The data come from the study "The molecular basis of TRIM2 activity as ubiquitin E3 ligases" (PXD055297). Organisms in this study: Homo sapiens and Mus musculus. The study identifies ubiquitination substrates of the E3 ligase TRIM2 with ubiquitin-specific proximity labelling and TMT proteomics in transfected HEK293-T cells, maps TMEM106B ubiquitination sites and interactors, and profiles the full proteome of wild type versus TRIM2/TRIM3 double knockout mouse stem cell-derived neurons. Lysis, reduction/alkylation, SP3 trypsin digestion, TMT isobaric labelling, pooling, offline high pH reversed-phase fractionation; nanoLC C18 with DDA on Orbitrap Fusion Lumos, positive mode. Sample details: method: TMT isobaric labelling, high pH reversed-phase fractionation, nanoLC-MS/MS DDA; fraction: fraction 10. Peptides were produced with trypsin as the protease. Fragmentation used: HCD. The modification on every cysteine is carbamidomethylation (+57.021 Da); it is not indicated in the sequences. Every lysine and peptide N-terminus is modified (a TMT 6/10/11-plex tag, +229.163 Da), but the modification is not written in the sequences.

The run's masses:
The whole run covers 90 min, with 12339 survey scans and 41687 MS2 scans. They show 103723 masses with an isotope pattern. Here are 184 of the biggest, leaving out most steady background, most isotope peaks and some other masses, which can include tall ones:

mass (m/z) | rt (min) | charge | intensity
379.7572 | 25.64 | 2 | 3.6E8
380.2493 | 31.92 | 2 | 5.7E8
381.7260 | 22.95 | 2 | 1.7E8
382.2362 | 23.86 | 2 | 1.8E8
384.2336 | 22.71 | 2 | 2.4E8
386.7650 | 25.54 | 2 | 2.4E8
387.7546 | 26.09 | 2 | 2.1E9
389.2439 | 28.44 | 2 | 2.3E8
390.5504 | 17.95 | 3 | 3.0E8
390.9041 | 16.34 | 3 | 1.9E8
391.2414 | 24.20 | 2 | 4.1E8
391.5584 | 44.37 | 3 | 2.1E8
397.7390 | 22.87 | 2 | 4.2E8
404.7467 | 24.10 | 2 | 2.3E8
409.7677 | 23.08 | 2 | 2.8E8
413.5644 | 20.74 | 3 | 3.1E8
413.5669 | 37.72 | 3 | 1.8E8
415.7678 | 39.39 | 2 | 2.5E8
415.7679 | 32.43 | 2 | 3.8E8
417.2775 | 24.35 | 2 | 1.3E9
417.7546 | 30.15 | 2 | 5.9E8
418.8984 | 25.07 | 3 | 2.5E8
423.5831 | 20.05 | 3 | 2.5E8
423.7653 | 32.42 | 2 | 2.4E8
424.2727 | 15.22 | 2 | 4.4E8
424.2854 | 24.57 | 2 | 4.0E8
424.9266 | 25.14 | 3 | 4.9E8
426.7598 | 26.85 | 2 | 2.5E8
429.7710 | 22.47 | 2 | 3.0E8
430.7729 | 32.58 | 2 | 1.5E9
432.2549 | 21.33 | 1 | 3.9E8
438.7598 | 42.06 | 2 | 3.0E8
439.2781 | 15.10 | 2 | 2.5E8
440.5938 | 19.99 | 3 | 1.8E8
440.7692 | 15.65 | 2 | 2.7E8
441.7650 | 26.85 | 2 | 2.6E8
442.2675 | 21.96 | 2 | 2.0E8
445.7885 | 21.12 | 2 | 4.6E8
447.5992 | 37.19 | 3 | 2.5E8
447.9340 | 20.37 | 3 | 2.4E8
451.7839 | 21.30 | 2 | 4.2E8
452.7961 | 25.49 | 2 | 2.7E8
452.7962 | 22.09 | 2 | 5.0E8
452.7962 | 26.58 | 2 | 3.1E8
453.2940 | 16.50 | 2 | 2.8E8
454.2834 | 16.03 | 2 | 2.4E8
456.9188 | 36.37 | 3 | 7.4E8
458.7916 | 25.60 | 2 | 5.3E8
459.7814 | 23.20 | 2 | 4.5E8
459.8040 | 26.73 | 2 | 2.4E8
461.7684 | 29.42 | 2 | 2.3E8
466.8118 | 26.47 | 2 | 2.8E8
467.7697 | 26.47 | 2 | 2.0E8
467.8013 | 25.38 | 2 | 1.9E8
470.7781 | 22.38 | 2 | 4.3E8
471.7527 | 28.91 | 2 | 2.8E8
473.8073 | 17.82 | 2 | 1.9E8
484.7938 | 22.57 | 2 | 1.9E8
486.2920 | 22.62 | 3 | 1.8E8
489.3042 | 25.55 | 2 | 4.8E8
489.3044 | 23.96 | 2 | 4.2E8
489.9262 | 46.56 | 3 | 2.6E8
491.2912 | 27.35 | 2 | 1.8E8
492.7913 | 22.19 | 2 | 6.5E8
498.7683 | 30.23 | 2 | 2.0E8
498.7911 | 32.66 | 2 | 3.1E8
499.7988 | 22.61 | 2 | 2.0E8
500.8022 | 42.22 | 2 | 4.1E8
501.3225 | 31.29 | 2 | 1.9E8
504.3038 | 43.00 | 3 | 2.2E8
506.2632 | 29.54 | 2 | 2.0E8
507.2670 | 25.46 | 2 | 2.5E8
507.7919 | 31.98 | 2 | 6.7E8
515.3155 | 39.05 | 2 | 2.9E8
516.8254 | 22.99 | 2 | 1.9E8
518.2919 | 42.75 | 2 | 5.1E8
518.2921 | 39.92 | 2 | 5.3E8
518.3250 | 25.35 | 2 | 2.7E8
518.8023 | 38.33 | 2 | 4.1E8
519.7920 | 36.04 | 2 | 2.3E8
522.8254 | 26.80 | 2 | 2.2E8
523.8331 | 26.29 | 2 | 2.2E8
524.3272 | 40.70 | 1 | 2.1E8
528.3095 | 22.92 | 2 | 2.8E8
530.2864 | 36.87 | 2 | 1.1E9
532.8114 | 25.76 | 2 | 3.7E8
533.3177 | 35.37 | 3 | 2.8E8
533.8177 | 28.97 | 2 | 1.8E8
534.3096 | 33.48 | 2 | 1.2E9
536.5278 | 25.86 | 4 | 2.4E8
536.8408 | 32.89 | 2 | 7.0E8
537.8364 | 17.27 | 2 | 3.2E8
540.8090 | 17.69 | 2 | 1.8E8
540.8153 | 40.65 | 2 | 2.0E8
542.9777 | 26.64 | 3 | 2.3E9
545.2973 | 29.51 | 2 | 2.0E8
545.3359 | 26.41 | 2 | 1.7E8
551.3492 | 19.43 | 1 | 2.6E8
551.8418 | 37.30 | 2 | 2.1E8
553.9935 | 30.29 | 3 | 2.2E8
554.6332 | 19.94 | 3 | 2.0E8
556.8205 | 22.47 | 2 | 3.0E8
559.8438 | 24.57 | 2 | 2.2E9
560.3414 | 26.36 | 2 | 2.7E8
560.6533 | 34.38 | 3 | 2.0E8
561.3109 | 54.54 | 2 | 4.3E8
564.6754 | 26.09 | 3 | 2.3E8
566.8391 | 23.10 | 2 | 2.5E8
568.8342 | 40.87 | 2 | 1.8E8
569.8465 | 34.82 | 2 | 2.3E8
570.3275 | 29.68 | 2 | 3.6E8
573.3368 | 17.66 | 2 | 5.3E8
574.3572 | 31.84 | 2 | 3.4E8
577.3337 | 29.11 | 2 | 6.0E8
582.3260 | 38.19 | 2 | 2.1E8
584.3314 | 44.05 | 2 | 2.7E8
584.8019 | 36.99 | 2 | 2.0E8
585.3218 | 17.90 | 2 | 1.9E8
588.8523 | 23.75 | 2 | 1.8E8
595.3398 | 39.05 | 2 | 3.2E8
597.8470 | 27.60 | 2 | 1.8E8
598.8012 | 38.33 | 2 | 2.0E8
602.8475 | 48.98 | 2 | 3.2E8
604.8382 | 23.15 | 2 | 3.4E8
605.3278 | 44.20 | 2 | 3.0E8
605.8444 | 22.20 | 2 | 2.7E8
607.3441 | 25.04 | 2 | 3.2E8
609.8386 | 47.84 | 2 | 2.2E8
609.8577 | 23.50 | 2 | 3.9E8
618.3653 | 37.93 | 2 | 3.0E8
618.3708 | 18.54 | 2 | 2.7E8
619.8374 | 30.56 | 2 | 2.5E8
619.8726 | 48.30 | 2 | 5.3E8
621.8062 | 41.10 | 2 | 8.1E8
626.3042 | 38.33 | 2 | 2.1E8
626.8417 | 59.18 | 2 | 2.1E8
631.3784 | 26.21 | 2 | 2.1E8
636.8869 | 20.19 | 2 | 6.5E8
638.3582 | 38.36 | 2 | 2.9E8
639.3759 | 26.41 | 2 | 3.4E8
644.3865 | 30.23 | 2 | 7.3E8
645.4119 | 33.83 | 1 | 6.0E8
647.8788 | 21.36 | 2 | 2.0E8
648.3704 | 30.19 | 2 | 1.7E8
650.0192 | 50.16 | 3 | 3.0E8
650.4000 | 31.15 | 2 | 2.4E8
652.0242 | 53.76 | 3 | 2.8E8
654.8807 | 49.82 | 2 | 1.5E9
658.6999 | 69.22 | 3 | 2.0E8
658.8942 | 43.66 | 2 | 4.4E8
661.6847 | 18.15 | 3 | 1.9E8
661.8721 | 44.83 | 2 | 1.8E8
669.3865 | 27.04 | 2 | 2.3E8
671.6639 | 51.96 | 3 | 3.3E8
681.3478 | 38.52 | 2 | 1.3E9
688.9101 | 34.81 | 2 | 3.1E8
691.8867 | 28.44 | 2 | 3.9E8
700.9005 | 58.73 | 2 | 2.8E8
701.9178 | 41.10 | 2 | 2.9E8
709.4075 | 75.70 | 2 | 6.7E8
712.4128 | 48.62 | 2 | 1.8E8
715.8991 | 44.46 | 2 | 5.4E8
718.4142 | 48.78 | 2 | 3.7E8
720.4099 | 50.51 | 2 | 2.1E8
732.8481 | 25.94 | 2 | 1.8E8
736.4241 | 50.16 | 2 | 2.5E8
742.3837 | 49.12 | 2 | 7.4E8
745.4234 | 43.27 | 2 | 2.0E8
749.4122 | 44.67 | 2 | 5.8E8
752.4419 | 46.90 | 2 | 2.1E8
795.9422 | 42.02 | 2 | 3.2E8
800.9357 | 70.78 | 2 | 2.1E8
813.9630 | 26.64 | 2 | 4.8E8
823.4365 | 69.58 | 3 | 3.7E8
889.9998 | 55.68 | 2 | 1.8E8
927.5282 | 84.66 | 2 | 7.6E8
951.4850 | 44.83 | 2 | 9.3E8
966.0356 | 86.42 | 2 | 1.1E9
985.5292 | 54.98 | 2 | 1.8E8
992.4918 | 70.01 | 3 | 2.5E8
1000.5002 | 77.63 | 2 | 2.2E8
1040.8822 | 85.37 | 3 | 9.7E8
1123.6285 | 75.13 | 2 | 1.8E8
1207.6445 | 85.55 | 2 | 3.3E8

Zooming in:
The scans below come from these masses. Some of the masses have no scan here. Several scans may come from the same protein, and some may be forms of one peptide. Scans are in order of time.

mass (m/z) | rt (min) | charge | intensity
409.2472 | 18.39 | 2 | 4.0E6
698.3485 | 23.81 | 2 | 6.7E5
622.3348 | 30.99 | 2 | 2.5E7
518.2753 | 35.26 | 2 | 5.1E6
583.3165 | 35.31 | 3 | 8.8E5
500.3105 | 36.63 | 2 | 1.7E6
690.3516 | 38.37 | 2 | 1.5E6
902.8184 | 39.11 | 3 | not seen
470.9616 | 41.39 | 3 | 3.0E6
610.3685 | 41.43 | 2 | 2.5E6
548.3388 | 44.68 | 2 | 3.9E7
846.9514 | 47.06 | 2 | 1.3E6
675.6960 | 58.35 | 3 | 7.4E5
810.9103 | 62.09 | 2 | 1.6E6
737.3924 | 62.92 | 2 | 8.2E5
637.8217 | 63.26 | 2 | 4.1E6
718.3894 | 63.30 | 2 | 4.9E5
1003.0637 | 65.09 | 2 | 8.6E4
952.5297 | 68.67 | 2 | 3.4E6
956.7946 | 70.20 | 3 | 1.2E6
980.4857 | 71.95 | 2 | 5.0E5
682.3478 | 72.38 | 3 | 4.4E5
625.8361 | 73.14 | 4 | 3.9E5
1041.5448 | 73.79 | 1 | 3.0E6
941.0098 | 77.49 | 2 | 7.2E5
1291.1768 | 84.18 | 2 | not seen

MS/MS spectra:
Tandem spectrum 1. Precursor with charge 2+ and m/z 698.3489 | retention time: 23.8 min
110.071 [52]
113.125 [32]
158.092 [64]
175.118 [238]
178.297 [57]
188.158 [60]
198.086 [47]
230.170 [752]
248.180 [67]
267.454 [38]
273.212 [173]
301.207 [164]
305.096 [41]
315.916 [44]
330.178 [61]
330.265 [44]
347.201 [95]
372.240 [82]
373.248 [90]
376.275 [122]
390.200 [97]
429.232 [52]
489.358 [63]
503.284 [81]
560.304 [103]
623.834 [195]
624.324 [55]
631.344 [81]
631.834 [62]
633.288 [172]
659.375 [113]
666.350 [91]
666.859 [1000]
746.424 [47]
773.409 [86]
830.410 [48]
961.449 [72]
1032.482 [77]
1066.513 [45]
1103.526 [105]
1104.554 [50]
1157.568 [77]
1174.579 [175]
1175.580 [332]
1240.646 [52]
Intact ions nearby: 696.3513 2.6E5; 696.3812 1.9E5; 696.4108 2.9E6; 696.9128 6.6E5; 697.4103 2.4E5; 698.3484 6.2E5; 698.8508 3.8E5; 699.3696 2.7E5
Rank 1: AAMGVNM[Oxidation]ETAR
ID confidence: 99%
From: V-type proton ATPase subunit B, brain isoform (Atp6v1b2, P62814) (or a close relative)
Peak annotations: cleaved tag (230.170); y_1 (175.118); a_1 (273.212); b_1 (301.207); b_5 (659.375); b_4 (560.304); y_3 (347.201); p-CH4SO^2+ (666.350); b_6 (773.409); b_2 (372.240); b_3 (503.284); b_8-NH3 (1032.482); y_1-NH3 (158.092); y_3-NH3 (330.178)

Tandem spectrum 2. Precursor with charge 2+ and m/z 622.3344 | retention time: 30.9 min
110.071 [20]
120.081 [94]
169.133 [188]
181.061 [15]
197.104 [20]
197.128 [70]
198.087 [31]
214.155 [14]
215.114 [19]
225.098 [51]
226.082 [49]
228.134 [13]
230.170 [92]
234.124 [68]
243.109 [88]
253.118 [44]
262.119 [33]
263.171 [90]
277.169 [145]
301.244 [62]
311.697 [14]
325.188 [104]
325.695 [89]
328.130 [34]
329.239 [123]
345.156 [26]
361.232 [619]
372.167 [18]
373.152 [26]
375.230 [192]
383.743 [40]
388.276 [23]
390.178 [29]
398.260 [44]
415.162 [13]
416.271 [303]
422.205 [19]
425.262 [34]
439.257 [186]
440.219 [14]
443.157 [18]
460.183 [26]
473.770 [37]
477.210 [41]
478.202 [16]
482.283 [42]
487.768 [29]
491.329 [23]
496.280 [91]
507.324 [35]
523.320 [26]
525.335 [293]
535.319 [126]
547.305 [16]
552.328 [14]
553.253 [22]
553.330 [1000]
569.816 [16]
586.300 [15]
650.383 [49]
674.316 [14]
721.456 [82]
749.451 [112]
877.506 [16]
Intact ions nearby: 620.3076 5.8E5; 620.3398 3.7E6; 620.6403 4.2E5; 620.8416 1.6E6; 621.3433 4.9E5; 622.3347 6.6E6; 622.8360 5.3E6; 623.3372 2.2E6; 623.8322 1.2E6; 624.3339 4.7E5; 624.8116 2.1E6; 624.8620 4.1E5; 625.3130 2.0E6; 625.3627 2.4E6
Rank 1: VSHPVQNFS
ID confidence: 99%
From: Type 1 phosphatidylinositol 4,5-bisphosphate 4-phosphatase (Pip4p1, Q3TWL2)
Peak annotations: b_3 (553.330); b_2 (416.271); a_3 (525.335); b_5^2+ (375.230); internal PV-CO (169.133); b_6^2+ (439.257); b_3-H2O (535.319); b_1 (329.239); b_5 (749.451); internal PVQ (325.188); imm. F (120.081); cleaved tag (230.170); b_7^2+ (496.280); b_4^2+ (325.695); internal QN (243.109); a_5 (721.456); internal PV (197.128); internal NF-CO (234.124); a_1 (301.244); internal SH (225.098); b_4 (650.383); b_2-H2O (398.260); y_2 (253.118); y_4-H2O (477.210); internal NF (262.119); internal QNF (390.178); b_7-NH3^2+ (487.768); a_2 (388.276); internal SH-CO (197.104); imm. H (110.071); internal QN-CO (215.114); b_6 (877.506); b_8^2+ (569.816); internal PVQNF (586.300); y_6-NH3 (674.316); internal VQ (228.134)

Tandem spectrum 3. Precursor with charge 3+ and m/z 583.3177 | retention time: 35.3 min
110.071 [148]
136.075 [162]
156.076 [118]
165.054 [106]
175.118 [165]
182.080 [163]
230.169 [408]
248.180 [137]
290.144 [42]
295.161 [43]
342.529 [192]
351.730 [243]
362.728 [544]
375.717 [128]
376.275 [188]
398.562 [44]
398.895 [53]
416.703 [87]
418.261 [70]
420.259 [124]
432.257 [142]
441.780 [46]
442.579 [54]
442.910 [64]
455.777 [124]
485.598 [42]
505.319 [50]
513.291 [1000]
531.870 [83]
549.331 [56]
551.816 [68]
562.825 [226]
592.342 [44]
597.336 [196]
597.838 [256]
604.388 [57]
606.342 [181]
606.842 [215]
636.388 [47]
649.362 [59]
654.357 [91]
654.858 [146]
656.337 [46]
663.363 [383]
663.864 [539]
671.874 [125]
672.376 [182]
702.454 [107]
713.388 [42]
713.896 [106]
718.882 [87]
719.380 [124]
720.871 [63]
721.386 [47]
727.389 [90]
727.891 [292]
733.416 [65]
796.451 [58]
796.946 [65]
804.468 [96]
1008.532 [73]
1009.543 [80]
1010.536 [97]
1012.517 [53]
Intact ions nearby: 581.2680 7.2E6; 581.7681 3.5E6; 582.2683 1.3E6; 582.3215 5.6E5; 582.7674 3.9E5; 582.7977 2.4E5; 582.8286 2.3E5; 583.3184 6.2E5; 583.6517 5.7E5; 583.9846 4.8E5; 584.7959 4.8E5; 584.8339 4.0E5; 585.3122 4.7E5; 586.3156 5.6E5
Rank 1: KDHADVSNQLY
ID confidence: 99%
From: V-type proton ATPase subunit B, brain isoform (Atp6v1b2, P62814)
Peak annotations: b_5^2+ (513.291); b_8^2+ iso1 (663.864); cleaved tag (230.169); b_8^2+ (663.363); b_7-H2O^2+ iso1 (597.838); b_2^2+ (351.730); b_6^2+ (562.825); b_7^2+ iso1 (606.842); b_7-H2O^2+ (597.336); b_7^2+ (606.342); y_1 (182.080); imm. Y (136.075); imm. H (110.071); b_3^2+ (420.259); b_9-NH3^2+ iso1 (719.380); b_4^2+ (455.777); b_2 (702.454); b_8-H2O^2+ (654.357); b_9^2+ (727.389); b_9-NH3^2+ (718.882); y_2 (295.161)

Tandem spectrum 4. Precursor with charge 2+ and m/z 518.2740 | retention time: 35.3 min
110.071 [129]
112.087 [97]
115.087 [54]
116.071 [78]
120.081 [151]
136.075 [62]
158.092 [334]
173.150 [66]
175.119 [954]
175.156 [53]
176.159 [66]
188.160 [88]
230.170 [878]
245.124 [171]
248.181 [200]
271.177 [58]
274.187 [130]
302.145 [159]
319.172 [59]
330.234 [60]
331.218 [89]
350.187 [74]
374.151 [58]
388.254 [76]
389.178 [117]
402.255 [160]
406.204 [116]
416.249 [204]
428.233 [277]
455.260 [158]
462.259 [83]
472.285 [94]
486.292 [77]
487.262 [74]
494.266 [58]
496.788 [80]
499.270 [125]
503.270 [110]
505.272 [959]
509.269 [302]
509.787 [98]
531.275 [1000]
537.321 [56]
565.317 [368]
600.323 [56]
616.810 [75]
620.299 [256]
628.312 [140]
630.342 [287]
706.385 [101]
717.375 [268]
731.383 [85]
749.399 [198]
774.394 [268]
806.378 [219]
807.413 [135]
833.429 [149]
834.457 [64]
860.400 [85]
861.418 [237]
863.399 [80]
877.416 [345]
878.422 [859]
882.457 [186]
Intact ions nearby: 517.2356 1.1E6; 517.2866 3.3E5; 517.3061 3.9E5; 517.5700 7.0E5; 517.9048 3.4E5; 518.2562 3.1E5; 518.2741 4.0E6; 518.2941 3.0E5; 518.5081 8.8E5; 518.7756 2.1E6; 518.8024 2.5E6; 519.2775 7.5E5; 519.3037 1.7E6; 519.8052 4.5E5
Rank 1: WDVSGSR
ID confidence: 99%
From: a variant or close relative of Bifunctional glutamate/proline--tRNA ligase (Eprs1, Q8CGC7)
Peak annotations: b_2 (531.275); y_5 (505.272); y_1 (175.119); cleaved tag (230.170); y_1-NH3 (158.092); p-H2O^2+ (509.269); b_3 (630.342); b_5 (774.394); b_4 (717.375); y_6 (620.299); b_1 (416.249); y_2-NH3 (245.124); y_3-NH3 (302.145); y_4-NH3 (389.178); y_4 (406.204); imm. R-NH3 (112.087); a_1 (388.254); y_5-H2O (487.262); y_3 (319.172)

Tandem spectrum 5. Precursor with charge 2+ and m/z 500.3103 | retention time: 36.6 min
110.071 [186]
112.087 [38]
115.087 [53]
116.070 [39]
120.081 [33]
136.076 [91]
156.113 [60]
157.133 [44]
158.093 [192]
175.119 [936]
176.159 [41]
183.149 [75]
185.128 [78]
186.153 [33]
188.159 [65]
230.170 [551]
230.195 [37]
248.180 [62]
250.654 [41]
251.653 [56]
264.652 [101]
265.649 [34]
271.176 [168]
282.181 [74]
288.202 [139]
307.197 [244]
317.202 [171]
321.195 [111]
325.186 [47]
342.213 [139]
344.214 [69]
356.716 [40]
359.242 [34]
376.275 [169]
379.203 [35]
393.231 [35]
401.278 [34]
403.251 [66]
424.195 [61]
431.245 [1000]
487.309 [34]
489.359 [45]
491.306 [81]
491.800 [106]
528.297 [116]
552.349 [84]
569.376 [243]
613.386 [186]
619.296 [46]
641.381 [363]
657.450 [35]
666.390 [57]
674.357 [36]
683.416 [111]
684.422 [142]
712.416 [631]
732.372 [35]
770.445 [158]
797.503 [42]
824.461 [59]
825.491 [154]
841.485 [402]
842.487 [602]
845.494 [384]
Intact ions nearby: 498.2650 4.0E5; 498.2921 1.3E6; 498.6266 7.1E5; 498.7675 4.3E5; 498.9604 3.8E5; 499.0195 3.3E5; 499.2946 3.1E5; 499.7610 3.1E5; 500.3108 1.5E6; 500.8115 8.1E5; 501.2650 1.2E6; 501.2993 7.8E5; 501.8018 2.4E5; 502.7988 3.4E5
Rank 1: SNPIALR
ID confidence: 98%
From: Netrin receptor UNC5D (Unc5d, Q8K1S2)
Peak annotations: b_2 (431.245); y_1 (175.119); b_5 (712.416); cleaved tag (230.170); b_4 (641.381); y_5 (569.376); y_1-NH3 (158.093); a_4 (613.386); b_1 (317.202); y_2-NH3 (271.176); a_5 (684.422); y_6^2+ (342.213); y_2 (288.202); b_3 (528.297); y_6 (683.416); p-NH3^2+ (491.800); y_5-NH3 (552.349); p-H2O^2+ (491.306); internal IA (185.128); internal PIA (282.181); a_2 (403.251); y_6-NH3 (666.390); internal NPI (325.186); internal IA-CO (157.133); imm. R-NH3 (112.087); y_3 (359.242)

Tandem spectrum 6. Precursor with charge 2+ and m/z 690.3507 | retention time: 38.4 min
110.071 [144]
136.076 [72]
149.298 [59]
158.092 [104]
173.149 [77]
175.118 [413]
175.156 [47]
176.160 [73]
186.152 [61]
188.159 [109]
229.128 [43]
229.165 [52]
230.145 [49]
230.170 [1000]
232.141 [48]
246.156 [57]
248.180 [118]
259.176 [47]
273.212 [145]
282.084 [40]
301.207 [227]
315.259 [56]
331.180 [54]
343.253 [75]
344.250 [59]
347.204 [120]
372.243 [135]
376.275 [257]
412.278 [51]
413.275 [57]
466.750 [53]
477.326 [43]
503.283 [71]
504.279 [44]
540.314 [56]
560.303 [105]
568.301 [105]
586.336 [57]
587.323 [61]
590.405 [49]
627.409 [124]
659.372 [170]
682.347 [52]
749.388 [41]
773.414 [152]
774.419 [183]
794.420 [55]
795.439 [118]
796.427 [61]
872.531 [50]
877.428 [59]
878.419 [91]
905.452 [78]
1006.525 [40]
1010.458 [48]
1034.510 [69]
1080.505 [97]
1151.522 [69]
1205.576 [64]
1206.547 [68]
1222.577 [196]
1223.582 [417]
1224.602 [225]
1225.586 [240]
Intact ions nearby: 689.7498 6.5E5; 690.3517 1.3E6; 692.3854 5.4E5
Relative to scan 1, the neutral mass is about 16.00 Da lighter. Recurring here: that scan's b_1, b_2, b_3, b_4, b_5, b_6, y_1 and y_3.
Rank 1: AAMGVNMETAR
ID confidence: 99%
From: V-type proton ATPase subunit B, brain isoform (Atp6v1b2, P62814) (or a close relative)
Peak annotations: cleaved tag (230.170); y_1 (175.118); b_1 (301.207); b_5 (659.372); b_6 (773.414); a_1 (273.212); b_2 (372.243); y_3 (347.204); b_4 (560.303); y_1-NH3 (158.092); b_3 (503.283); b_10 (1205.576); y_8 (877.428); a_2 (344.250); y_2 (246.156); y_2-NH3 (229.128)

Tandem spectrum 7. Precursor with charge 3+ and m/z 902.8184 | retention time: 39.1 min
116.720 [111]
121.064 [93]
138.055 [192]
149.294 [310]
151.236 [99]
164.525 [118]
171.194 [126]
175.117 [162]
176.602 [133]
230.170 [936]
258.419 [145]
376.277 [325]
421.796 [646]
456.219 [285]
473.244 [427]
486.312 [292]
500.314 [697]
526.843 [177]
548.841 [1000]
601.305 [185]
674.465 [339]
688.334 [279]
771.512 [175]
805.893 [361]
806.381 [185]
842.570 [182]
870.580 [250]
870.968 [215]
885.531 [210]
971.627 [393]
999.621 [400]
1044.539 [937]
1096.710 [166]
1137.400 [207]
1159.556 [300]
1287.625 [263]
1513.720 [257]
Rank 1: SKPVEPPPEQN[Deamidated]GSIVSQPNSR
ID confidence: 99%
From: Synaptosomal-associated protein 29 (Snap29, Q9ERB0)
Peak annotations: b_6^2+ (548.841); y_10 (1044.539); cleaved tag (230.170); b_5^2+ (500.314); y_4 (473.244); b_5 (999.621); a_5 (971.627); y_15^2+ (805.893); b_2 (674.465); y_11 (1159.556); y_4-NH3 (456.219); y_6 (688.334); y_12 (1287.625); y_14 (1513.720); b_4 (870.580); y_5 (601.305); b_3 (771.512); y_1 (175.117)

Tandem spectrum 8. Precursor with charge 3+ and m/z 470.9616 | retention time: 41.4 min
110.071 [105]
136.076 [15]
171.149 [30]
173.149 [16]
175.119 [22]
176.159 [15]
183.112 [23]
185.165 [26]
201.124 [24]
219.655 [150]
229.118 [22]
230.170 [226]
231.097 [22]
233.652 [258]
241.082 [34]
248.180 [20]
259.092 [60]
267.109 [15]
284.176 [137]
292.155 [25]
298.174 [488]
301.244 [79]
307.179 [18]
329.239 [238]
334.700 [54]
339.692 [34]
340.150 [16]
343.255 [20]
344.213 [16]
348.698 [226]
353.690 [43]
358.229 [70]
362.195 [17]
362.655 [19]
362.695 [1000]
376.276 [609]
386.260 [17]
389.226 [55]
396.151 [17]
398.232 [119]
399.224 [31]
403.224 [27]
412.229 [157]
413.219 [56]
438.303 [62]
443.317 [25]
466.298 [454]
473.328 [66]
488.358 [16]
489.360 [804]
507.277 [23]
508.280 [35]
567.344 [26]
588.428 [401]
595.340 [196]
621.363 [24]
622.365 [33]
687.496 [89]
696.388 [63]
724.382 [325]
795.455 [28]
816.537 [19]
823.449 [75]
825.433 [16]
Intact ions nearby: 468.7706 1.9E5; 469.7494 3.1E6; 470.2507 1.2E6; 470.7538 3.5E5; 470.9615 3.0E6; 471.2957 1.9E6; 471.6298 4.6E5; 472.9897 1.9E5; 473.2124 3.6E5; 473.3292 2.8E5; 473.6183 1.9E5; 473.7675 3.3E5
Rank 1: VHEEVVLK
ID confidence: 99%
From: Pre-mRNA cleavage complex 2 protein Pcf11 (Pcf11, G3X9Z4)
Peak annotations: b_4^2+ (362.695); y_2 (489.360); y_1 (376.276); b_3^2+ (298.174); b_2 (466.298); y_3 (588.428); b_4 (724.382); b_2^2+ (233.652); b_1 (329.239); cleaved tag (230.170); b_3 (595.340); b_5^2+ (412.229); imm. H (110.071); y_4 (687.496); a_1 (301.244); b_5 (823.449); a_4 (696.388); a_2 (438.303); internal EE (259.092); b_4-H2O^2+ (353.690); internal EE-H2O (241.082); a_5 (795.455); b_5-H2O^2+ (403.224); a_3 (567.344); internal EV-CO (201.124); internal EV (229.118); internal EE-CO (231.097); y_5 (816.537); internal HEE (396.151); internal HE (267.109)

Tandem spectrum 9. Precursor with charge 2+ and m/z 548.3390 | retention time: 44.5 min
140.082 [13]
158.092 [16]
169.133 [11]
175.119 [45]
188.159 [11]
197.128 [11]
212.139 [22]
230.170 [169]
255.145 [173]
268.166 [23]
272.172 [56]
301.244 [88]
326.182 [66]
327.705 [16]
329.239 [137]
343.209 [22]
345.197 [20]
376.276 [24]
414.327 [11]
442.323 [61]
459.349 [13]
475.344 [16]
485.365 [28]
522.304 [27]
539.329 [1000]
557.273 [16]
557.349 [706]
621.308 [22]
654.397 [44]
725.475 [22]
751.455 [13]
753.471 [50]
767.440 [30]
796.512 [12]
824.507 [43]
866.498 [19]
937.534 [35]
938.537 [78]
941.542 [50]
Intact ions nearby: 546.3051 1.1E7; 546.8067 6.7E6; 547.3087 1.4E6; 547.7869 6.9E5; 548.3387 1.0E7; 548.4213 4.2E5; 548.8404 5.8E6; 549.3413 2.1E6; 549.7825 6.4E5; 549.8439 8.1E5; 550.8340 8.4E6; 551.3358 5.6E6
Rank 1: VIDPVAPR
ID confidence: 99%
From: Bifunctional glutamate/proline--tRNA ligase (Eprs1, Q8CGC7)
Peak annotations: y_5 (539.329); b_3 (557.349); y_2-NH3 (255.145); cleaved tag (230.170); b_1 (329.239); a_1 (301.244); y_3-NH3 (326.182); b_2 (442.323); y_2 (272.172); b_5 (753.471); y_1 (175.119); b_4 (654.397); b_6 (824.507); y_7 (767.440); y_5-NH3 (522.304); internal PVA (268.166); a_5 (725.475); y_3 (343.209); y_1-NH3 (158.092); a_6 (796.512); a_2 (414.327); internal PV (197.128); internal PV-CO (169.133)

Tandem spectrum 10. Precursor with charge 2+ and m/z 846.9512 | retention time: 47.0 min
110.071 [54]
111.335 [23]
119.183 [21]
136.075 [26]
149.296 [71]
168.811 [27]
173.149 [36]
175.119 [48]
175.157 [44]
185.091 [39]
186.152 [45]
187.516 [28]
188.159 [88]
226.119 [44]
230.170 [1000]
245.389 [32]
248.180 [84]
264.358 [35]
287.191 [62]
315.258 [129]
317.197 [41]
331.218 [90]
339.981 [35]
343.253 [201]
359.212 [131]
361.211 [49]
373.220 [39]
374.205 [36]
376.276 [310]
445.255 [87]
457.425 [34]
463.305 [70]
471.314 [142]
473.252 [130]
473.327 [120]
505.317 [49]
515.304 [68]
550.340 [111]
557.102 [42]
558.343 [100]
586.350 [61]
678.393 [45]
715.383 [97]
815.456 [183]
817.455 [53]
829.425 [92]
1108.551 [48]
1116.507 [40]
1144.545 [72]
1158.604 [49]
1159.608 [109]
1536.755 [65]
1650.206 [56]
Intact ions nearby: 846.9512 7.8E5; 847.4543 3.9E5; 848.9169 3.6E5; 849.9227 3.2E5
Rank 1: ENIENWQSSK
ID confidence: 99%
From: Pre-mRNA cleavage complex 2 protein Pcf11 (Pcf11, G3X9Z4)
Peak annotations: cleaved tag (230.170); y_1 (376.276); b_1 (359.212); b_2 (473.252); y_3 (550.340); a_3 (558.343); b_4 (715.383); b_5 (829.425); a_1 (331.218); y_2 (463.305); y_4 (678.393)

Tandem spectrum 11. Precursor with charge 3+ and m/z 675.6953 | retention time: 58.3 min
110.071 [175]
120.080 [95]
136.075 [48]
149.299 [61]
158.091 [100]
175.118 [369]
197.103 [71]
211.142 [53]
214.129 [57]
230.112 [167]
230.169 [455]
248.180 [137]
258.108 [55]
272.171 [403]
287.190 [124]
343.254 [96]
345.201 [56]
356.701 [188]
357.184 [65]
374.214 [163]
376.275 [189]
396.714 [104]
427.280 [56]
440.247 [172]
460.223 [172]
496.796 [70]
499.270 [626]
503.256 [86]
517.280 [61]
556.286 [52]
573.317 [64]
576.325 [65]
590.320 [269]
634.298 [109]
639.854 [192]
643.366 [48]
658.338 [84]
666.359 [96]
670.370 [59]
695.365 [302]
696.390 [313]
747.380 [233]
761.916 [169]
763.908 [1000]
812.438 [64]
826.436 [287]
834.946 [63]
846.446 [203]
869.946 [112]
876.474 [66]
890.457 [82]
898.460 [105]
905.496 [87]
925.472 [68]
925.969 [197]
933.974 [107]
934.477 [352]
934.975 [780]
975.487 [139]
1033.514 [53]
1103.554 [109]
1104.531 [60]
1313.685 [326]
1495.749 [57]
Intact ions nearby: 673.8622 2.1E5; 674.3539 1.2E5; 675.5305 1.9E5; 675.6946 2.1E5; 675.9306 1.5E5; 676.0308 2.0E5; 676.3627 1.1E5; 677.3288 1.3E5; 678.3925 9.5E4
Rank 1: GPDGRPLQEVIMEQAR
ID confidence: 99%
From: Complex I intermediate-associated protein 30, mitochondrial (Ndufaf1, Q9CWX2)
Peak annotations: y_13^2+ (763.908); b_3 (499.270); cleaved tag (230.169); y_1 (175.118); y_11 (1313.685); b_11^2+ (696.390); b_5-NH3 (695.365); b_13^2+ (826.436); b_9^2+ (590.320); y_6 (747.380); y_7 (846.446); b_15^2+ (925.969); b_10^2+ (639.854); b_5^2+ (356.701); b_12^2+ (761.916); internal QE-CO (230.112); y_3 (374.214); y_8 (975.487); b_1 (287.190); y_15^2+ (869.946); y_9 (1103.554); y_5 (634.298); b_6-NH3^2+ (396.714); y_1-NH3 (158.091); b_7-NH3 (905.496); y_4 (503.256); b_14^2+ (890.457); y_3-NH3 (357.184); b_8-NH3^2+ (517.280); internal GR (214.129); internal QE (258.108); internal PL (211.142); b_4 (556.286)

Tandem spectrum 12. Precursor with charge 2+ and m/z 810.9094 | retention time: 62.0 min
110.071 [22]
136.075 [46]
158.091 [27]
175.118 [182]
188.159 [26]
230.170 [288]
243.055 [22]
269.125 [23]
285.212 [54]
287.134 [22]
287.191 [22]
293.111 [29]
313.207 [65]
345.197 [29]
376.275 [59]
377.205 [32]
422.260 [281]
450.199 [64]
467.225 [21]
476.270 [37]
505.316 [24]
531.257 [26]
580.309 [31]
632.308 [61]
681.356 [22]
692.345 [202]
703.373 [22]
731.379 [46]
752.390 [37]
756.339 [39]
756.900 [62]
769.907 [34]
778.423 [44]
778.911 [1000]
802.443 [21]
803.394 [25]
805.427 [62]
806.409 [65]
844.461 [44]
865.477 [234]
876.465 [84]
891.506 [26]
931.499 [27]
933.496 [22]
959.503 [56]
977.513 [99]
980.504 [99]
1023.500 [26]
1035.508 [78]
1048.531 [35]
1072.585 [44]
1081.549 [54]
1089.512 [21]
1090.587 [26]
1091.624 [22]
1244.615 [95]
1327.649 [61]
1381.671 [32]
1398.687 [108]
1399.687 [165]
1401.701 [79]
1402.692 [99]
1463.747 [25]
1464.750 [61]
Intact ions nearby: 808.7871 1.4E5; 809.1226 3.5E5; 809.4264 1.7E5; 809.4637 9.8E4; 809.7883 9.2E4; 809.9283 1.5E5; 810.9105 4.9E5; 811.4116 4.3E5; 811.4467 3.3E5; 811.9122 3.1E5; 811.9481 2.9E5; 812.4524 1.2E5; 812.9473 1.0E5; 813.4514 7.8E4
Rank 1: M[Oxidation]YTDLATIYER
ID confidence: 99%
From: V-type proton ATPase subunit B, brain isoform (Atp6v1b2, P62814) (or a close relative)
Peak annotations: p-CH4SO^2+ (778.911); cleaved tag (230.170); y_7 (865.477); b_4-CH4SO (692.345); y_1 (175.118); b_7-CH4SO (977.513); y_8 (980.504); y_10 (1244.615); b_6-CH4SO (876.465); y_3-NH3 (450.199); b_5-CH4SO (805.427); y_9 (1081.549); imm. Y (136.075); b_4 (756.339); b_2-CH4SO (476.270); y_6 (752.390); b_1 (377.205); y_4 (580.309); y_1-NH3 (158.091); b_7-H2O (1023.500); y_2-NH3 (287.134); y_5 (681.356); y_3 (467.225)

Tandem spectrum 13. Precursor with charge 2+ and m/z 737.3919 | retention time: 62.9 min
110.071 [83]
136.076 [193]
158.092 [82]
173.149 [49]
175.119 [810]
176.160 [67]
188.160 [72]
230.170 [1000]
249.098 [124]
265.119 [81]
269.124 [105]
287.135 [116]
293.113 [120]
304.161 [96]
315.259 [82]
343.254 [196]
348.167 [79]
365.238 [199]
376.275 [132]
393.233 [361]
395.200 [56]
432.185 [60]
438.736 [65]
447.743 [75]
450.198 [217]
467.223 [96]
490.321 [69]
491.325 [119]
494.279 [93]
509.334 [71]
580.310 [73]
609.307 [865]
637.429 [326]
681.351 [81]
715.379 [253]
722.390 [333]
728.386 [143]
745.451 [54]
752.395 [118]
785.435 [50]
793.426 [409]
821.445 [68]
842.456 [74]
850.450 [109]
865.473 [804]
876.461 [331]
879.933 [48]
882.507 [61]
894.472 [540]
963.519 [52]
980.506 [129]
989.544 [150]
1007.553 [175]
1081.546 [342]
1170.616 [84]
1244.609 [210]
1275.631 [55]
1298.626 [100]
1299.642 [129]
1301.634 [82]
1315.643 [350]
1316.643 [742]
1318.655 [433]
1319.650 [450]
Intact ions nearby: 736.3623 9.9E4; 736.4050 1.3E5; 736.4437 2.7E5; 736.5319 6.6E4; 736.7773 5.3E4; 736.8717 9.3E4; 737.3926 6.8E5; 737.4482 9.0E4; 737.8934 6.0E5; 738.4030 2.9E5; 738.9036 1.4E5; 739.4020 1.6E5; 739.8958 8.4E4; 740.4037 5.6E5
Compared with scan 12, the neutral mass is about 147.04 Da lighter. The peaks in common include that scan's y_1, y_3, y_4, y_5, y_6, y_7, y_8 and y_9. Shifted by that mass: scan 12's b_4 to 609.307 (b_3 here).
Rank 1: YTDLATIYER
ID confidence: 99%
From: V-type proton ATPase subunit B, brain isoform (Atp6v1b2, P62814) (or a close relative)
Peak annotations: cleaved tag (230.170); b_3 (609.307); y_1 (175.119); y_7 (865.473); b_6 (894.472); b_5 (793.426); b_1 (393.233); y_9 (1081.546); b_4 (722.390); b_6-H2O (876.461); y_3-NH3 (450.198); a_1 (365.238); imm. Y (136.076); b_7 (1007.553); b_7-H2O (989.544); p-H2O^2+ (728.386); y_8 (980.506); internal YE (293.113); y_6 (752.395); y_2-NH3 (287.135); y_3 (467.223); y_2 (304.161); b_2 (494.279); b_8 (1170.616); y_1-NH3 (158.092); internal YE-CO (265.119); y_5 (681.351); y_4 (580.310)

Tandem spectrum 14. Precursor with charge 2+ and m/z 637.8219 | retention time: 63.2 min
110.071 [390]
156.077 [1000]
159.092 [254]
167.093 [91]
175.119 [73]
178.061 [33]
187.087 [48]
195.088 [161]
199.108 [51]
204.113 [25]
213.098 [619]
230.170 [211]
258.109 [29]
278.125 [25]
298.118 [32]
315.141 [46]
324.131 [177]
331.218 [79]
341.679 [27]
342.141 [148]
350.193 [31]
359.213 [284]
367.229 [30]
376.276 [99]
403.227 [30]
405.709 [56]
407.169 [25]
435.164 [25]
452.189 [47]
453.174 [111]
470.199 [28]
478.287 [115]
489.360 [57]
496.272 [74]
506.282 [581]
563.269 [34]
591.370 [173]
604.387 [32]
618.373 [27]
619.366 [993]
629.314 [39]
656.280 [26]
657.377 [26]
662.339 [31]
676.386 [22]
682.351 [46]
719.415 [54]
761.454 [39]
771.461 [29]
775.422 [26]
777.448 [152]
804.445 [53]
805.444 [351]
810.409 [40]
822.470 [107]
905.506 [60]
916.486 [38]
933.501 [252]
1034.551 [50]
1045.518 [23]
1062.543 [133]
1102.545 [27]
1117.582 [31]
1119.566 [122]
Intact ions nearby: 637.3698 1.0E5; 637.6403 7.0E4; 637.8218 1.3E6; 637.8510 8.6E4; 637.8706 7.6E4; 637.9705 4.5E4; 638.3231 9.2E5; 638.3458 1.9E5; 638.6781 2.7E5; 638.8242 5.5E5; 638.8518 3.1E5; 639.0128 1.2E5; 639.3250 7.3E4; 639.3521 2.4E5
Rank 1: EFLWQEGH
ID confidence: 99%
From: Bifunctional glutamate/proline--tRNA ligase (Eprs1, Q8CGC7)
Peak annotations: y_1 (156.077); b_3 (619.366); y_2 (213.098); b_2 (506.282); imm. H (110.071); b_4 (805.444); b_1 (359.213); imm. W (159.092); b_5 (933.501); cleaved tag (230.170); y_3-H2O (324.131); a_3 (591.370); y_2-H2O (195.088); a_4 (777.448); y_3 (342.141); b_6 (1062.543); b_7 (1119.566); a_2 (478.287); y_4-NH3 (453.174); a_1 (331.218); a_5 (905.506); a_6 (1034.551); y_4-H2O (452.189); p-NH3^2+ (629.314); internal QE (258.109); y_4 (470.199); b_7-NH3 (1102.545); y_5 (656.280); b_6-NH3 (1045.518)

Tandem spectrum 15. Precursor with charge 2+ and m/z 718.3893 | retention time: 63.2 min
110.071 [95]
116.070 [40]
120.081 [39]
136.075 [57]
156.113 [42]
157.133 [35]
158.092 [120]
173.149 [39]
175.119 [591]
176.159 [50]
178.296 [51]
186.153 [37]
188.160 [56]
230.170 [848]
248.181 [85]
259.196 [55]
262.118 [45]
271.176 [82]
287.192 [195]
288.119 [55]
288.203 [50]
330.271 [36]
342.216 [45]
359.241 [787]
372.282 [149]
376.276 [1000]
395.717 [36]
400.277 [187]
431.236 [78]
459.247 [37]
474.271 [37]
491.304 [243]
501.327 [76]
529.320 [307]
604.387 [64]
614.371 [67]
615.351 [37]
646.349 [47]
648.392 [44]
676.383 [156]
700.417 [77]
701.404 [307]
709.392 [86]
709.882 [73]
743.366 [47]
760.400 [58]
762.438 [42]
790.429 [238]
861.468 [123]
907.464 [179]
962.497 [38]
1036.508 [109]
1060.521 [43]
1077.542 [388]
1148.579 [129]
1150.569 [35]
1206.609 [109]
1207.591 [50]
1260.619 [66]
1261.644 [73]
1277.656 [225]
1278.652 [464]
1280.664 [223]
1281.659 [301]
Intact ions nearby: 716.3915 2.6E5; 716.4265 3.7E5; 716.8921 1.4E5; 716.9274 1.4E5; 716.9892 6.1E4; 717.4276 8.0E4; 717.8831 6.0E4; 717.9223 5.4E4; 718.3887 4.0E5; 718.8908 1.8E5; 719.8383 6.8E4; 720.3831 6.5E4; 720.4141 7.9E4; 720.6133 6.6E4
Rank 1: GIEFNATDALR
ID confidence: 99%
From: TIP41-like protein (Tiprl, Q8BH58)
Peak annotations: cleaved tag (230.170); y_3 (359.241); y_1 (175.119); b_8 (1077.542); b_3 (529.320); b_5 (790.429); b_1 (287.192); b_2 (400.277); y_8 (907.464); b_4 (676.383); a_2 (372.282); b_9 (1148.579); b_6 (861.468); y_1-NH3 (158.092); y_9 (1036.508); p-H2O^2+ (709.392); y_2-NH3 (271.176); a_3 (501.327); p-NH3^2+ (709.882); y_7 (760.400); internal ATD (288.119); a_1 (259.196); y_2 (288.203); y_6 (646.349); y_7-NH3 (743.366); y_3-NH3 (342.216); internal FN (262.118); a_4 (648.392); b_8-NH3 (1060.521); a_5 (762.438); imm. F (120.081); y_4 (474.271)

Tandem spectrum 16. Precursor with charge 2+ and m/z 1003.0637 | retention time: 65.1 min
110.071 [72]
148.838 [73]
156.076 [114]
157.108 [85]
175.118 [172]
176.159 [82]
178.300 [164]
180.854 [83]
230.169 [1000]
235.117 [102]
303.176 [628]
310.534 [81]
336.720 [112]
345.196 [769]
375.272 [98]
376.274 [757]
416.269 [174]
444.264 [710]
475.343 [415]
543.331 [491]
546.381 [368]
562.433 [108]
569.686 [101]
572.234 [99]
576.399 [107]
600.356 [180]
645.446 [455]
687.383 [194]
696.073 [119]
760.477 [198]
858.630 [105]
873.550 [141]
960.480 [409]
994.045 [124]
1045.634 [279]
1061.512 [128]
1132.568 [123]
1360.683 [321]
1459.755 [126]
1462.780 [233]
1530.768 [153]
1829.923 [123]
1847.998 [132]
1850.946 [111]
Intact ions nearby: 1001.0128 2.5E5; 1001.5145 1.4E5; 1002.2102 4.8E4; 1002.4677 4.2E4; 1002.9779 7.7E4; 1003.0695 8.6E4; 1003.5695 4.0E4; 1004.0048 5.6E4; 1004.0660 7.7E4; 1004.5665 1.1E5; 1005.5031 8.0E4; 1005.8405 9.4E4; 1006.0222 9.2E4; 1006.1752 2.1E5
Rank 1: DVVGSGTDTALDVAVK
ID confidence: 99%
From: BCAS3 microtubule associated cell migration factor (Bcas3, B1AR74)
Peak annotations: cleaved tag (230.169); b_1 (345.196); y_1 (376.274); b_2 (444.264); b_3 (543.331); y_4 (645.446); y_2 (475.343); b_8 (960.480); y_3 (546.381); b_12 (1360.683); y_8 (1045.634); y_13 (1462.780); y_5 (760.477); b_5 (687.383); b_4 (600.356); a_2 (416.269); b_14 (1530.768); y_6 (873.550); b_9 (1061.512); b_13 (1459.755); p-H2O^2+ (994.045); b_10 (1132.568)

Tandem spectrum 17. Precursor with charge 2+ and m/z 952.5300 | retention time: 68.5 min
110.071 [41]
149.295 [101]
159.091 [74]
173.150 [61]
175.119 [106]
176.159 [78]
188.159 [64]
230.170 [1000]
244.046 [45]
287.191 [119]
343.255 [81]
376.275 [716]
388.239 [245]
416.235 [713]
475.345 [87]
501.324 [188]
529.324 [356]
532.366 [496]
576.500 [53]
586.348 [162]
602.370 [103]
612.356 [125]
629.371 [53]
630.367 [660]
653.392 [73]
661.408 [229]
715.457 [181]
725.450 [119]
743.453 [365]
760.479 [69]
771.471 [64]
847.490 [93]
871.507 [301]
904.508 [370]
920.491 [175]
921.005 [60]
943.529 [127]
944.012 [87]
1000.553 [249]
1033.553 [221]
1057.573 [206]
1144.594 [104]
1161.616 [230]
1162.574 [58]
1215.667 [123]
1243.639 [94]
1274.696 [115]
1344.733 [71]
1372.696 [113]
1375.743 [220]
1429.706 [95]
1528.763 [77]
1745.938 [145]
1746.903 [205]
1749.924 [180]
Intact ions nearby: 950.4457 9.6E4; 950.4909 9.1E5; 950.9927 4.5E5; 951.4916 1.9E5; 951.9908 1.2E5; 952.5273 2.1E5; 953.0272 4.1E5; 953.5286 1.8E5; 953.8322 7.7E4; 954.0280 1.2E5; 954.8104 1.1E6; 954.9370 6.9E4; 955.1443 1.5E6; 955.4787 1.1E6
Rank 1: GEITIQEGWEGVK
ID confidence: 99%
From: Ras-related protein Rab-39B (Rab39b, Q8BHC1)
Peak annotations: cleaved tag (230.170); y_1 (376.275); b_2 (416.235); b_4 (630.367); y_3 (532.366); y_6 (904.508); b_5 (743.453); b_3 (529.324); b_6 (871.507); b_7 (1000.553); a_2 (388.239); y_8 (1161.616); y_4 (661.408); y_7 (1033.553); y_10 (1375.743); b_8 (1057.573); a_3 (501.324); a_5 (715.457); p-H2O^2+ (943.529); b_4-H2O (612.356); b_1 (287.191); y_9 (1274.696); b_10 (1372.696); y_8-NH3 (1144.594); a_4 (602.370); b_11 (1429.706); y_5 (847.490); p-NH3^2+ (944.012); y_2 (475.345); imm. W (159.091)

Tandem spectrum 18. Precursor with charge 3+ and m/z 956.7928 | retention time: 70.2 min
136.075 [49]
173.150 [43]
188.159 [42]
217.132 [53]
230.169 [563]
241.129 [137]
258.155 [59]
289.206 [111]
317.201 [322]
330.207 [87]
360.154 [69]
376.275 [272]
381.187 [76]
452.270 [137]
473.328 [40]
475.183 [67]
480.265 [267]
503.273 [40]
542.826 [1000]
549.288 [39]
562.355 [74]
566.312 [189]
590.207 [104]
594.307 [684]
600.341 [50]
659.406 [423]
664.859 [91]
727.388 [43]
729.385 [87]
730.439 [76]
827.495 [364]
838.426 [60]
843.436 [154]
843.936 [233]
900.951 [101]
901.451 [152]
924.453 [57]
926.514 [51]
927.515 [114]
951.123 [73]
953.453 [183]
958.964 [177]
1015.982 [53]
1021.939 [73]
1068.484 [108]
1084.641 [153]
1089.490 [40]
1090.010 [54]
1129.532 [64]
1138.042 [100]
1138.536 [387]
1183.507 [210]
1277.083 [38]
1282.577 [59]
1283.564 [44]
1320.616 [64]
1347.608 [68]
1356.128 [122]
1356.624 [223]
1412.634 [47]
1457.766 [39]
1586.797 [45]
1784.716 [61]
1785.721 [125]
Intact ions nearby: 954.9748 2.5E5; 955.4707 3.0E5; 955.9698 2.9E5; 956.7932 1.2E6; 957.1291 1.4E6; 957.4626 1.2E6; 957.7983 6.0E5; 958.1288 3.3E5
Rank 1: SYNPFDDDVEEEDTRPAPWK
ID confidence: 99%
From: Synaptosomal-associated protein 29 (Snap29, Q9ERB0)
Peak annotations: y_7^2+ (542.826); b_3 (594.307); cleaved tag (230.169); y_3 (659.406); y_5 (827.495); b_1 (317.201); y_1 (376.275); b_2 (480.265); y_12^2+ iso1 (843.936); b_8 (1183.507); a_3 (566.312); b_6 (953.453); y_12^2+ (843.436); y_7 (1084.641); y_13^2+ iso1 (901.451); a_2 (452.270); b_13 iso1 (1785.721); a_1 (289.206); b_7 (1068.484); internal PFDDD (590.207); y_13^2+ (900.951); y_17^2+ (1138.042); y_9^2+ (664.859); y_3^2+ (330.207); y_10^2+ (729.385); y_4 (730.439); y_2 (562.355); p-NH3^3+ (951.123); internal PFD (360.154); internal PFDD (475.183); y_17-NH3^2+ (1129.532); b_13 (1784.716); b_5 (838.426); b_9 (1282.577); internal TR (258.155); y_15^2+ (1015.982); y_8^2+ (600.341); imm. Y (136.075); y_11 (1586.797); y_10 (1457.766)

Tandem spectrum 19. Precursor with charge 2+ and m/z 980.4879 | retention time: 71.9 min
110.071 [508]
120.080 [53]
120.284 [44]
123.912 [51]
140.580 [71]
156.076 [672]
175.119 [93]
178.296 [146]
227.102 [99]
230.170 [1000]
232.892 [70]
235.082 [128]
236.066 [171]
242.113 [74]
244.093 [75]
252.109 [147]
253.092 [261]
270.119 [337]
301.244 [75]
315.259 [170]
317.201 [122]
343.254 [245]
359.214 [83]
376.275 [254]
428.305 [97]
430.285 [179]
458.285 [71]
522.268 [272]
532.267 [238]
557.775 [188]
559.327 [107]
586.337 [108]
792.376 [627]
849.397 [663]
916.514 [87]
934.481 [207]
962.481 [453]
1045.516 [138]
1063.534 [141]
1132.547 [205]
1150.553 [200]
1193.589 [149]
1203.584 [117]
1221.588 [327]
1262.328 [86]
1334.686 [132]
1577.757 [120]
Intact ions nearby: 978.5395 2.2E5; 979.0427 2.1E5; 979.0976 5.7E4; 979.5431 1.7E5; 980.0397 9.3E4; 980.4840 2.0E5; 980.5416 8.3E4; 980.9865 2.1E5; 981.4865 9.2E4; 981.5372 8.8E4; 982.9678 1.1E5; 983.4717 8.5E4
Rank 1: LSSCDGLTSAINELNH
ID confidence: 99%
From: a variant or close relative of Bifunctional glutamate/proline--tRNA ligase (Eprs1, Q8CGC7)
Peak annotations: cleaved tag (230.170); y_1 (156.076); b_6 (849.397); b_5 (792.376); imm. H (110.071); b_7 (962.481); y_2 (270.119); b_10 (1221.588); y_2-NH3 (253.092); b_1 (343.254); a_7 (934.481); b_9-H2O (1132.547); b_9 (1150.553); b_2 (430.285); a_1 (315.259); y_2-H2O (252.109); b_8 (1063.534); b_8-H2O (1045.516); b_11 (1334.686); b_13 (1577.757); b_10-H2O (1203.584); internal NE (244.093)

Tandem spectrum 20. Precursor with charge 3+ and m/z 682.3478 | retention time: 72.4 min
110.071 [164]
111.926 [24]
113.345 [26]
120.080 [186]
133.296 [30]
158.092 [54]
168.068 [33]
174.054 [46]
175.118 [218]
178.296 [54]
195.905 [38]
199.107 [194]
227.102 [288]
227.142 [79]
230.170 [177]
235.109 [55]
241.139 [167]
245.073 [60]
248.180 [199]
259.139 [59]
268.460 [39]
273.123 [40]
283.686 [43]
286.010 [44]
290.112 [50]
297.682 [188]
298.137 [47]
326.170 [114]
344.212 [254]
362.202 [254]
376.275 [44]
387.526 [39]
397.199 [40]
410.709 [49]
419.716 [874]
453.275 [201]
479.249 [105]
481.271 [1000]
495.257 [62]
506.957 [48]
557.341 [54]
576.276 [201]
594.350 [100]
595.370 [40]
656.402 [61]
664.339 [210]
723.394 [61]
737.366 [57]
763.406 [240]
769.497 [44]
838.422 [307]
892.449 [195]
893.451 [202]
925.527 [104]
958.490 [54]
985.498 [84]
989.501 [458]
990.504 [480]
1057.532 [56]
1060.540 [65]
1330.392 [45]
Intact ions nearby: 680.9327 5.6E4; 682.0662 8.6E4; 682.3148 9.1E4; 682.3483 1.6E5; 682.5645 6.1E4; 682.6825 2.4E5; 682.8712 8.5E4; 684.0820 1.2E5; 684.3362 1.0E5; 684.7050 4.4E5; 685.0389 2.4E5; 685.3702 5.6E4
Rank 1: NHIEDFAPEVAW[Dioxidation]VTR
ID confidence: 85%
From: Bifunctional glutamate/proline--tRNA ligase (Eprs1, Q8CGC7)
Peak annotations: b_2 (481.271); b_5^2+ (419.716); y_8 iso1 (990.504); y_8 (989.501); b_5 (838.422); internal PE (227.102); b_1 (344.212); b_4^2+ (362.202); y_6 (763.406); y_1 (175.118); y_5 (664.339); y_7 iso1 (893.451); y_4-NH3 (576.276); a_2 (453.275); y_7 (892.449); internal PE-CO (199.107); b_3^2+ (297.682); imm. F (120.080); cleaved tag (230.170); b_2^2+ (241.139); imm. H (110.071); internal PEV (326.170); b_3 (594.350); b_6 (985.498); y_9 (1060.540); y_8^2+ (495.257); b_4 (723.394); y_2-NH3 (259.139); y_1-NH3 (158.092); internal AW[Dioxidation] (290.112); b_5-H2O^2+ (410.709); internal APE (298.137)

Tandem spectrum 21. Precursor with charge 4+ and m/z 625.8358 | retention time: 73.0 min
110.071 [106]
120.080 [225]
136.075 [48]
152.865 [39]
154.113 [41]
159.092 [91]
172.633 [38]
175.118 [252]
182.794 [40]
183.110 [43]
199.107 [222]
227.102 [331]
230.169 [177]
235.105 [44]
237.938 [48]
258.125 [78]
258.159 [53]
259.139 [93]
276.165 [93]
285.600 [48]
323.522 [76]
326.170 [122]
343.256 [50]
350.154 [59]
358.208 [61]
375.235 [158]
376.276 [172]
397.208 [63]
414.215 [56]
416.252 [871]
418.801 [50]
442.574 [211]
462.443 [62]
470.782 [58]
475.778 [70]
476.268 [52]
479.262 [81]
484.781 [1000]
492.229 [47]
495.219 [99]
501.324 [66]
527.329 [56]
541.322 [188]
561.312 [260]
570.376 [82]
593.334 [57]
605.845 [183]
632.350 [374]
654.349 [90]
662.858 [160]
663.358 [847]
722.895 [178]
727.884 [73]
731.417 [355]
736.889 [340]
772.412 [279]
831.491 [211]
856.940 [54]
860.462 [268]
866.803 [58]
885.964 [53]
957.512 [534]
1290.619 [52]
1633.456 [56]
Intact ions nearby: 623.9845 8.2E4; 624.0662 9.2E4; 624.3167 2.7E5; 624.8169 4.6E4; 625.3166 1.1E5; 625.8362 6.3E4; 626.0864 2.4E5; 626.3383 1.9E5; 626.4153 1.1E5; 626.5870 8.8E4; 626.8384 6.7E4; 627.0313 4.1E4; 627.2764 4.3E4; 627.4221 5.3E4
Rank 1: EKN[Deamidated]HIEDFAPEVAWVTR
ID confidence: 98%
From: Bifunctional glutamate/proline--tRNA ligase (Eprs1, Q8CGC7)
Peak annotations: b_4^2+ (484.781); b_3^2+ (416.252); b_7^2+ (663.358); y_8 (957.512); y_5 (632.350); y_6 (731.417); b_8^2+ (736.889); internal PE (227.102); b_9^2+ (772.412); y_7 (860.462); y_4 (561.312); y_1 (175.118); imm. F (120.080); internal PE-CO (199.107); b_7^3+ (442.574); b_3 (831.491); b_5^2+ (541.322); b_6^2+ (605.845); cleaved tag (230.169); y_3 (375.235); internal PEV (326.170); imm. H (110.071); internal N[Deamidated]HIE (495.219); y_2-NH3 (259.139); y_2 (276.165); imm. W (159.092); b_7-H2O^2+ (654.349); y_8^2+ (479.262); internal AW (258.125); b_4^3+ (323.522); b_8-H2O^2+ (727.884); b_4-H2O^2+ (475.778); internal APEV (397.208); y_3-NH3 (358.208); b_4-NH3^2+ (476.268)

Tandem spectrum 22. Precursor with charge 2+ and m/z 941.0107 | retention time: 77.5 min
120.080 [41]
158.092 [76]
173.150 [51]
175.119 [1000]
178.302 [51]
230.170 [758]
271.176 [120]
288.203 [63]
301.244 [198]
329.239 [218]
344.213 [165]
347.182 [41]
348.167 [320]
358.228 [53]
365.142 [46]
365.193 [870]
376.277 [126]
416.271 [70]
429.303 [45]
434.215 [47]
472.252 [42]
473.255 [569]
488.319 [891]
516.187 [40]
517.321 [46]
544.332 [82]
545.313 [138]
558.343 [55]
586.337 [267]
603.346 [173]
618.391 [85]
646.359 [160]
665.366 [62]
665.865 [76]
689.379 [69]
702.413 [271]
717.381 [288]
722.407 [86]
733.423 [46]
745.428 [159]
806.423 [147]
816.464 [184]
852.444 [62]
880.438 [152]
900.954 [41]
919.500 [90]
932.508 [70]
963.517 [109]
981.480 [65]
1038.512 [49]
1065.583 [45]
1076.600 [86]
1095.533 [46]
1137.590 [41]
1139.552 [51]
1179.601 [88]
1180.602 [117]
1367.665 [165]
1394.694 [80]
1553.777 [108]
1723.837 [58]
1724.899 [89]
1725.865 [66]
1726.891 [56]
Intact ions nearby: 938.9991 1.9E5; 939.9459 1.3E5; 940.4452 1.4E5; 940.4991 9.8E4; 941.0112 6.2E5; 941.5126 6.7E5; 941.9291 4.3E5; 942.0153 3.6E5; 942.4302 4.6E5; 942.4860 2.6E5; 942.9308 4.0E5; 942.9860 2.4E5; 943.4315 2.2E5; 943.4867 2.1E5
Rank 1: VSETVAFTDVN[Deamidated]SILR
ID confidence: 99%
From: Bifunctional glutamate/proline--tRNA ligase (Eprs1, Q8CGC7)
Peak annotations: y_1 (175.119); y_4 (488.319); cleaved tag (230.170); y_6 (702.413); b_1 (329.239); a_1 (301.244); b_6 (816.464); y_5 (603.346); b_4 (646.359); b_5 (745.428); b_3 (545.313); y_2-NH3 (271.176); b_9 iso1 (1180.602); b_9 (1179.601); y_1-NH3 (158.092); b_2 (416.271); y_2 (288.203); a_3 (517.321); imm. F (120.080)

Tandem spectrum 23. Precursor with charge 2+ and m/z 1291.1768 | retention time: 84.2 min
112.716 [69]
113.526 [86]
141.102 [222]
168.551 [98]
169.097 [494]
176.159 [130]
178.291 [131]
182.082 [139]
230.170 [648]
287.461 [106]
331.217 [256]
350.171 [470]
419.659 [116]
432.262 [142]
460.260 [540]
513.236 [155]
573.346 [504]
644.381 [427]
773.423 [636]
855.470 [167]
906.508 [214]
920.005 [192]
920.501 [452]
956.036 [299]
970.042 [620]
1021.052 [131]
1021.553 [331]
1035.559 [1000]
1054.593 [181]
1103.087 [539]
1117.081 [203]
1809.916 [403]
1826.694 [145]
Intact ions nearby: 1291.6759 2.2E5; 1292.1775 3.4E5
Rank 1: TELAEPIAIRPTSETVMYPAY
ID confidence: 99%
From: Bifunctional glutamate/proline--tRNA ligase (Eprs1, Q8CGC7)
Peak annotations: cleaved tag (230.170); b_5 (773.423); b_2 (460.260); b_3 (573.346); y_3 (350.171); b_4 (644.381); b_1 (331.217); b_15^2+ (920.005); b_8 (1054.593); y_4 (513.236); a_2 (432.262); y_1 (182.082)

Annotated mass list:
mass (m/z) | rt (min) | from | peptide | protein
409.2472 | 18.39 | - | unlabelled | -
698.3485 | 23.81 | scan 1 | AAMGVNM[Oxidation]ETAR | Atp6v1b2 (or a close relative)
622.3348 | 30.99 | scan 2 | VSHPVQNFS | Pip4p1
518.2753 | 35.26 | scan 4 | WDVSGSR | a variant or close relative of Eprs1
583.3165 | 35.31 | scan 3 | KDHADVSNQLY | Atp6v1b2
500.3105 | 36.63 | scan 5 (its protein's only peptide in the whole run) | SNPIALR | Unc5d (rests on one peptide)
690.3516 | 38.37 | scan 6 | AAMGVNMETAR | Atp6v1b2 (or a close relative)
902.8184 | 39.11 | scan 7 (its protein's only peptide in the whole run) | SKPVEPPPEQN[Deamidated]GSIVSQPNSR | Snap29 (rests on one peptide)
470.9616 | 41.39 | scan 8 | VHEEVVLK | Pcf11
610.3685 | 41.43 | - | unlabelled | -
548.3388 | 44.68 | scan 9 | VIDPVAPR | Eprs1
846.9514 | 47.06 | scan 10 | ENIENWQSSK | Pcf11
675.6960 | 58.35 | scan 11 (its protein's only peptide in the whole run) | GPDGRPLQEVIMEQAR | Ndufaf1 (rests on one peptide)
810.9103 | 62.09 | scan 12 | M[Oxidation]YTDLATIYER | Atp6v1b2 (or a close relative)
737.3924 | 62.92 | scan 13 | YTDLATIYER | Atp6v1b2 (or a close relative)
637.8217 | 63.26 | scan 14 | EFLWQEGH | Eprs1
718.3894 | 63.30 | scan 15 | GIEFNATDALR | Tiprl
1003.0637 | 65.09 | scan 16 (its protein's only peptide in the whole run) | DVVGSGTDTALDVAVK | Bcas3 (rests on one peptide)
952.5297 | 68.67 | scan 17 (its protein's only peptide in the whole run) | GEITIQEGWEGVK | Rab39b (rests on one peptide)
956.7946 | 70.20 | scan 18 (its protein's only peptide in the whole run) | SYNPFDDDVEEEDTRPAPWK | Snap29 (rests on one peptide)
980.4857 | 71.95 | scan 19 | LSSCDGLTSAINELNH | a variant or close relative of Eprs1
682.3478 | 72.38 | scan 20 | NHIEDFAPEVAW[Dioxidation]VTR | Eprs1
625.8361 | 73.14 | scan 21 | EKN[Deamidated]HIEDFAPEVAWVTR | Eprs1
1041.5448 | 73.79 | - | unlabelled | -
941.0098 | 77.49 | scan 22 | VSETVAFTDVN[Deamidated]SILR | Eprs1
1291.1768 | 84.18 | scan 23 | TELAEPIAIRPTSETVMYPAY | Eprs1

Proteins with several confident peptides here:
- Scans 1, 3, 6, 12 and 13: 4 peptides of V-type proton ATPase subunit B, brain isoform (Atp6v1b2, P62814). These scans cover residues 232-242, 327-337 and 413-423 of its 511 residues. 3 of the peptides could also come from a close relative.
- Scans 4, 9, 14, 19, 20, 21, 22 and 23: 8 peptides of Bifunctional glutamate/proline--tRNA ligase (Eprs1, Q8CGC7) or of its close relatives.
- Scans 7 and 18: 2 peptides of Synaptosomal-associated protein 29 (Snap29, Q9ERB0). These scans cover residues 7-26 and 125-145 of its 260 residues.
- Scans 8 and 10: 2 peptides of Pre-mRNA cleavage complex 2 protein Pcf11 (Pcf11, G3X9Z4). These scans cover residues 584-593 and 1410-1417 of its 1553 residues.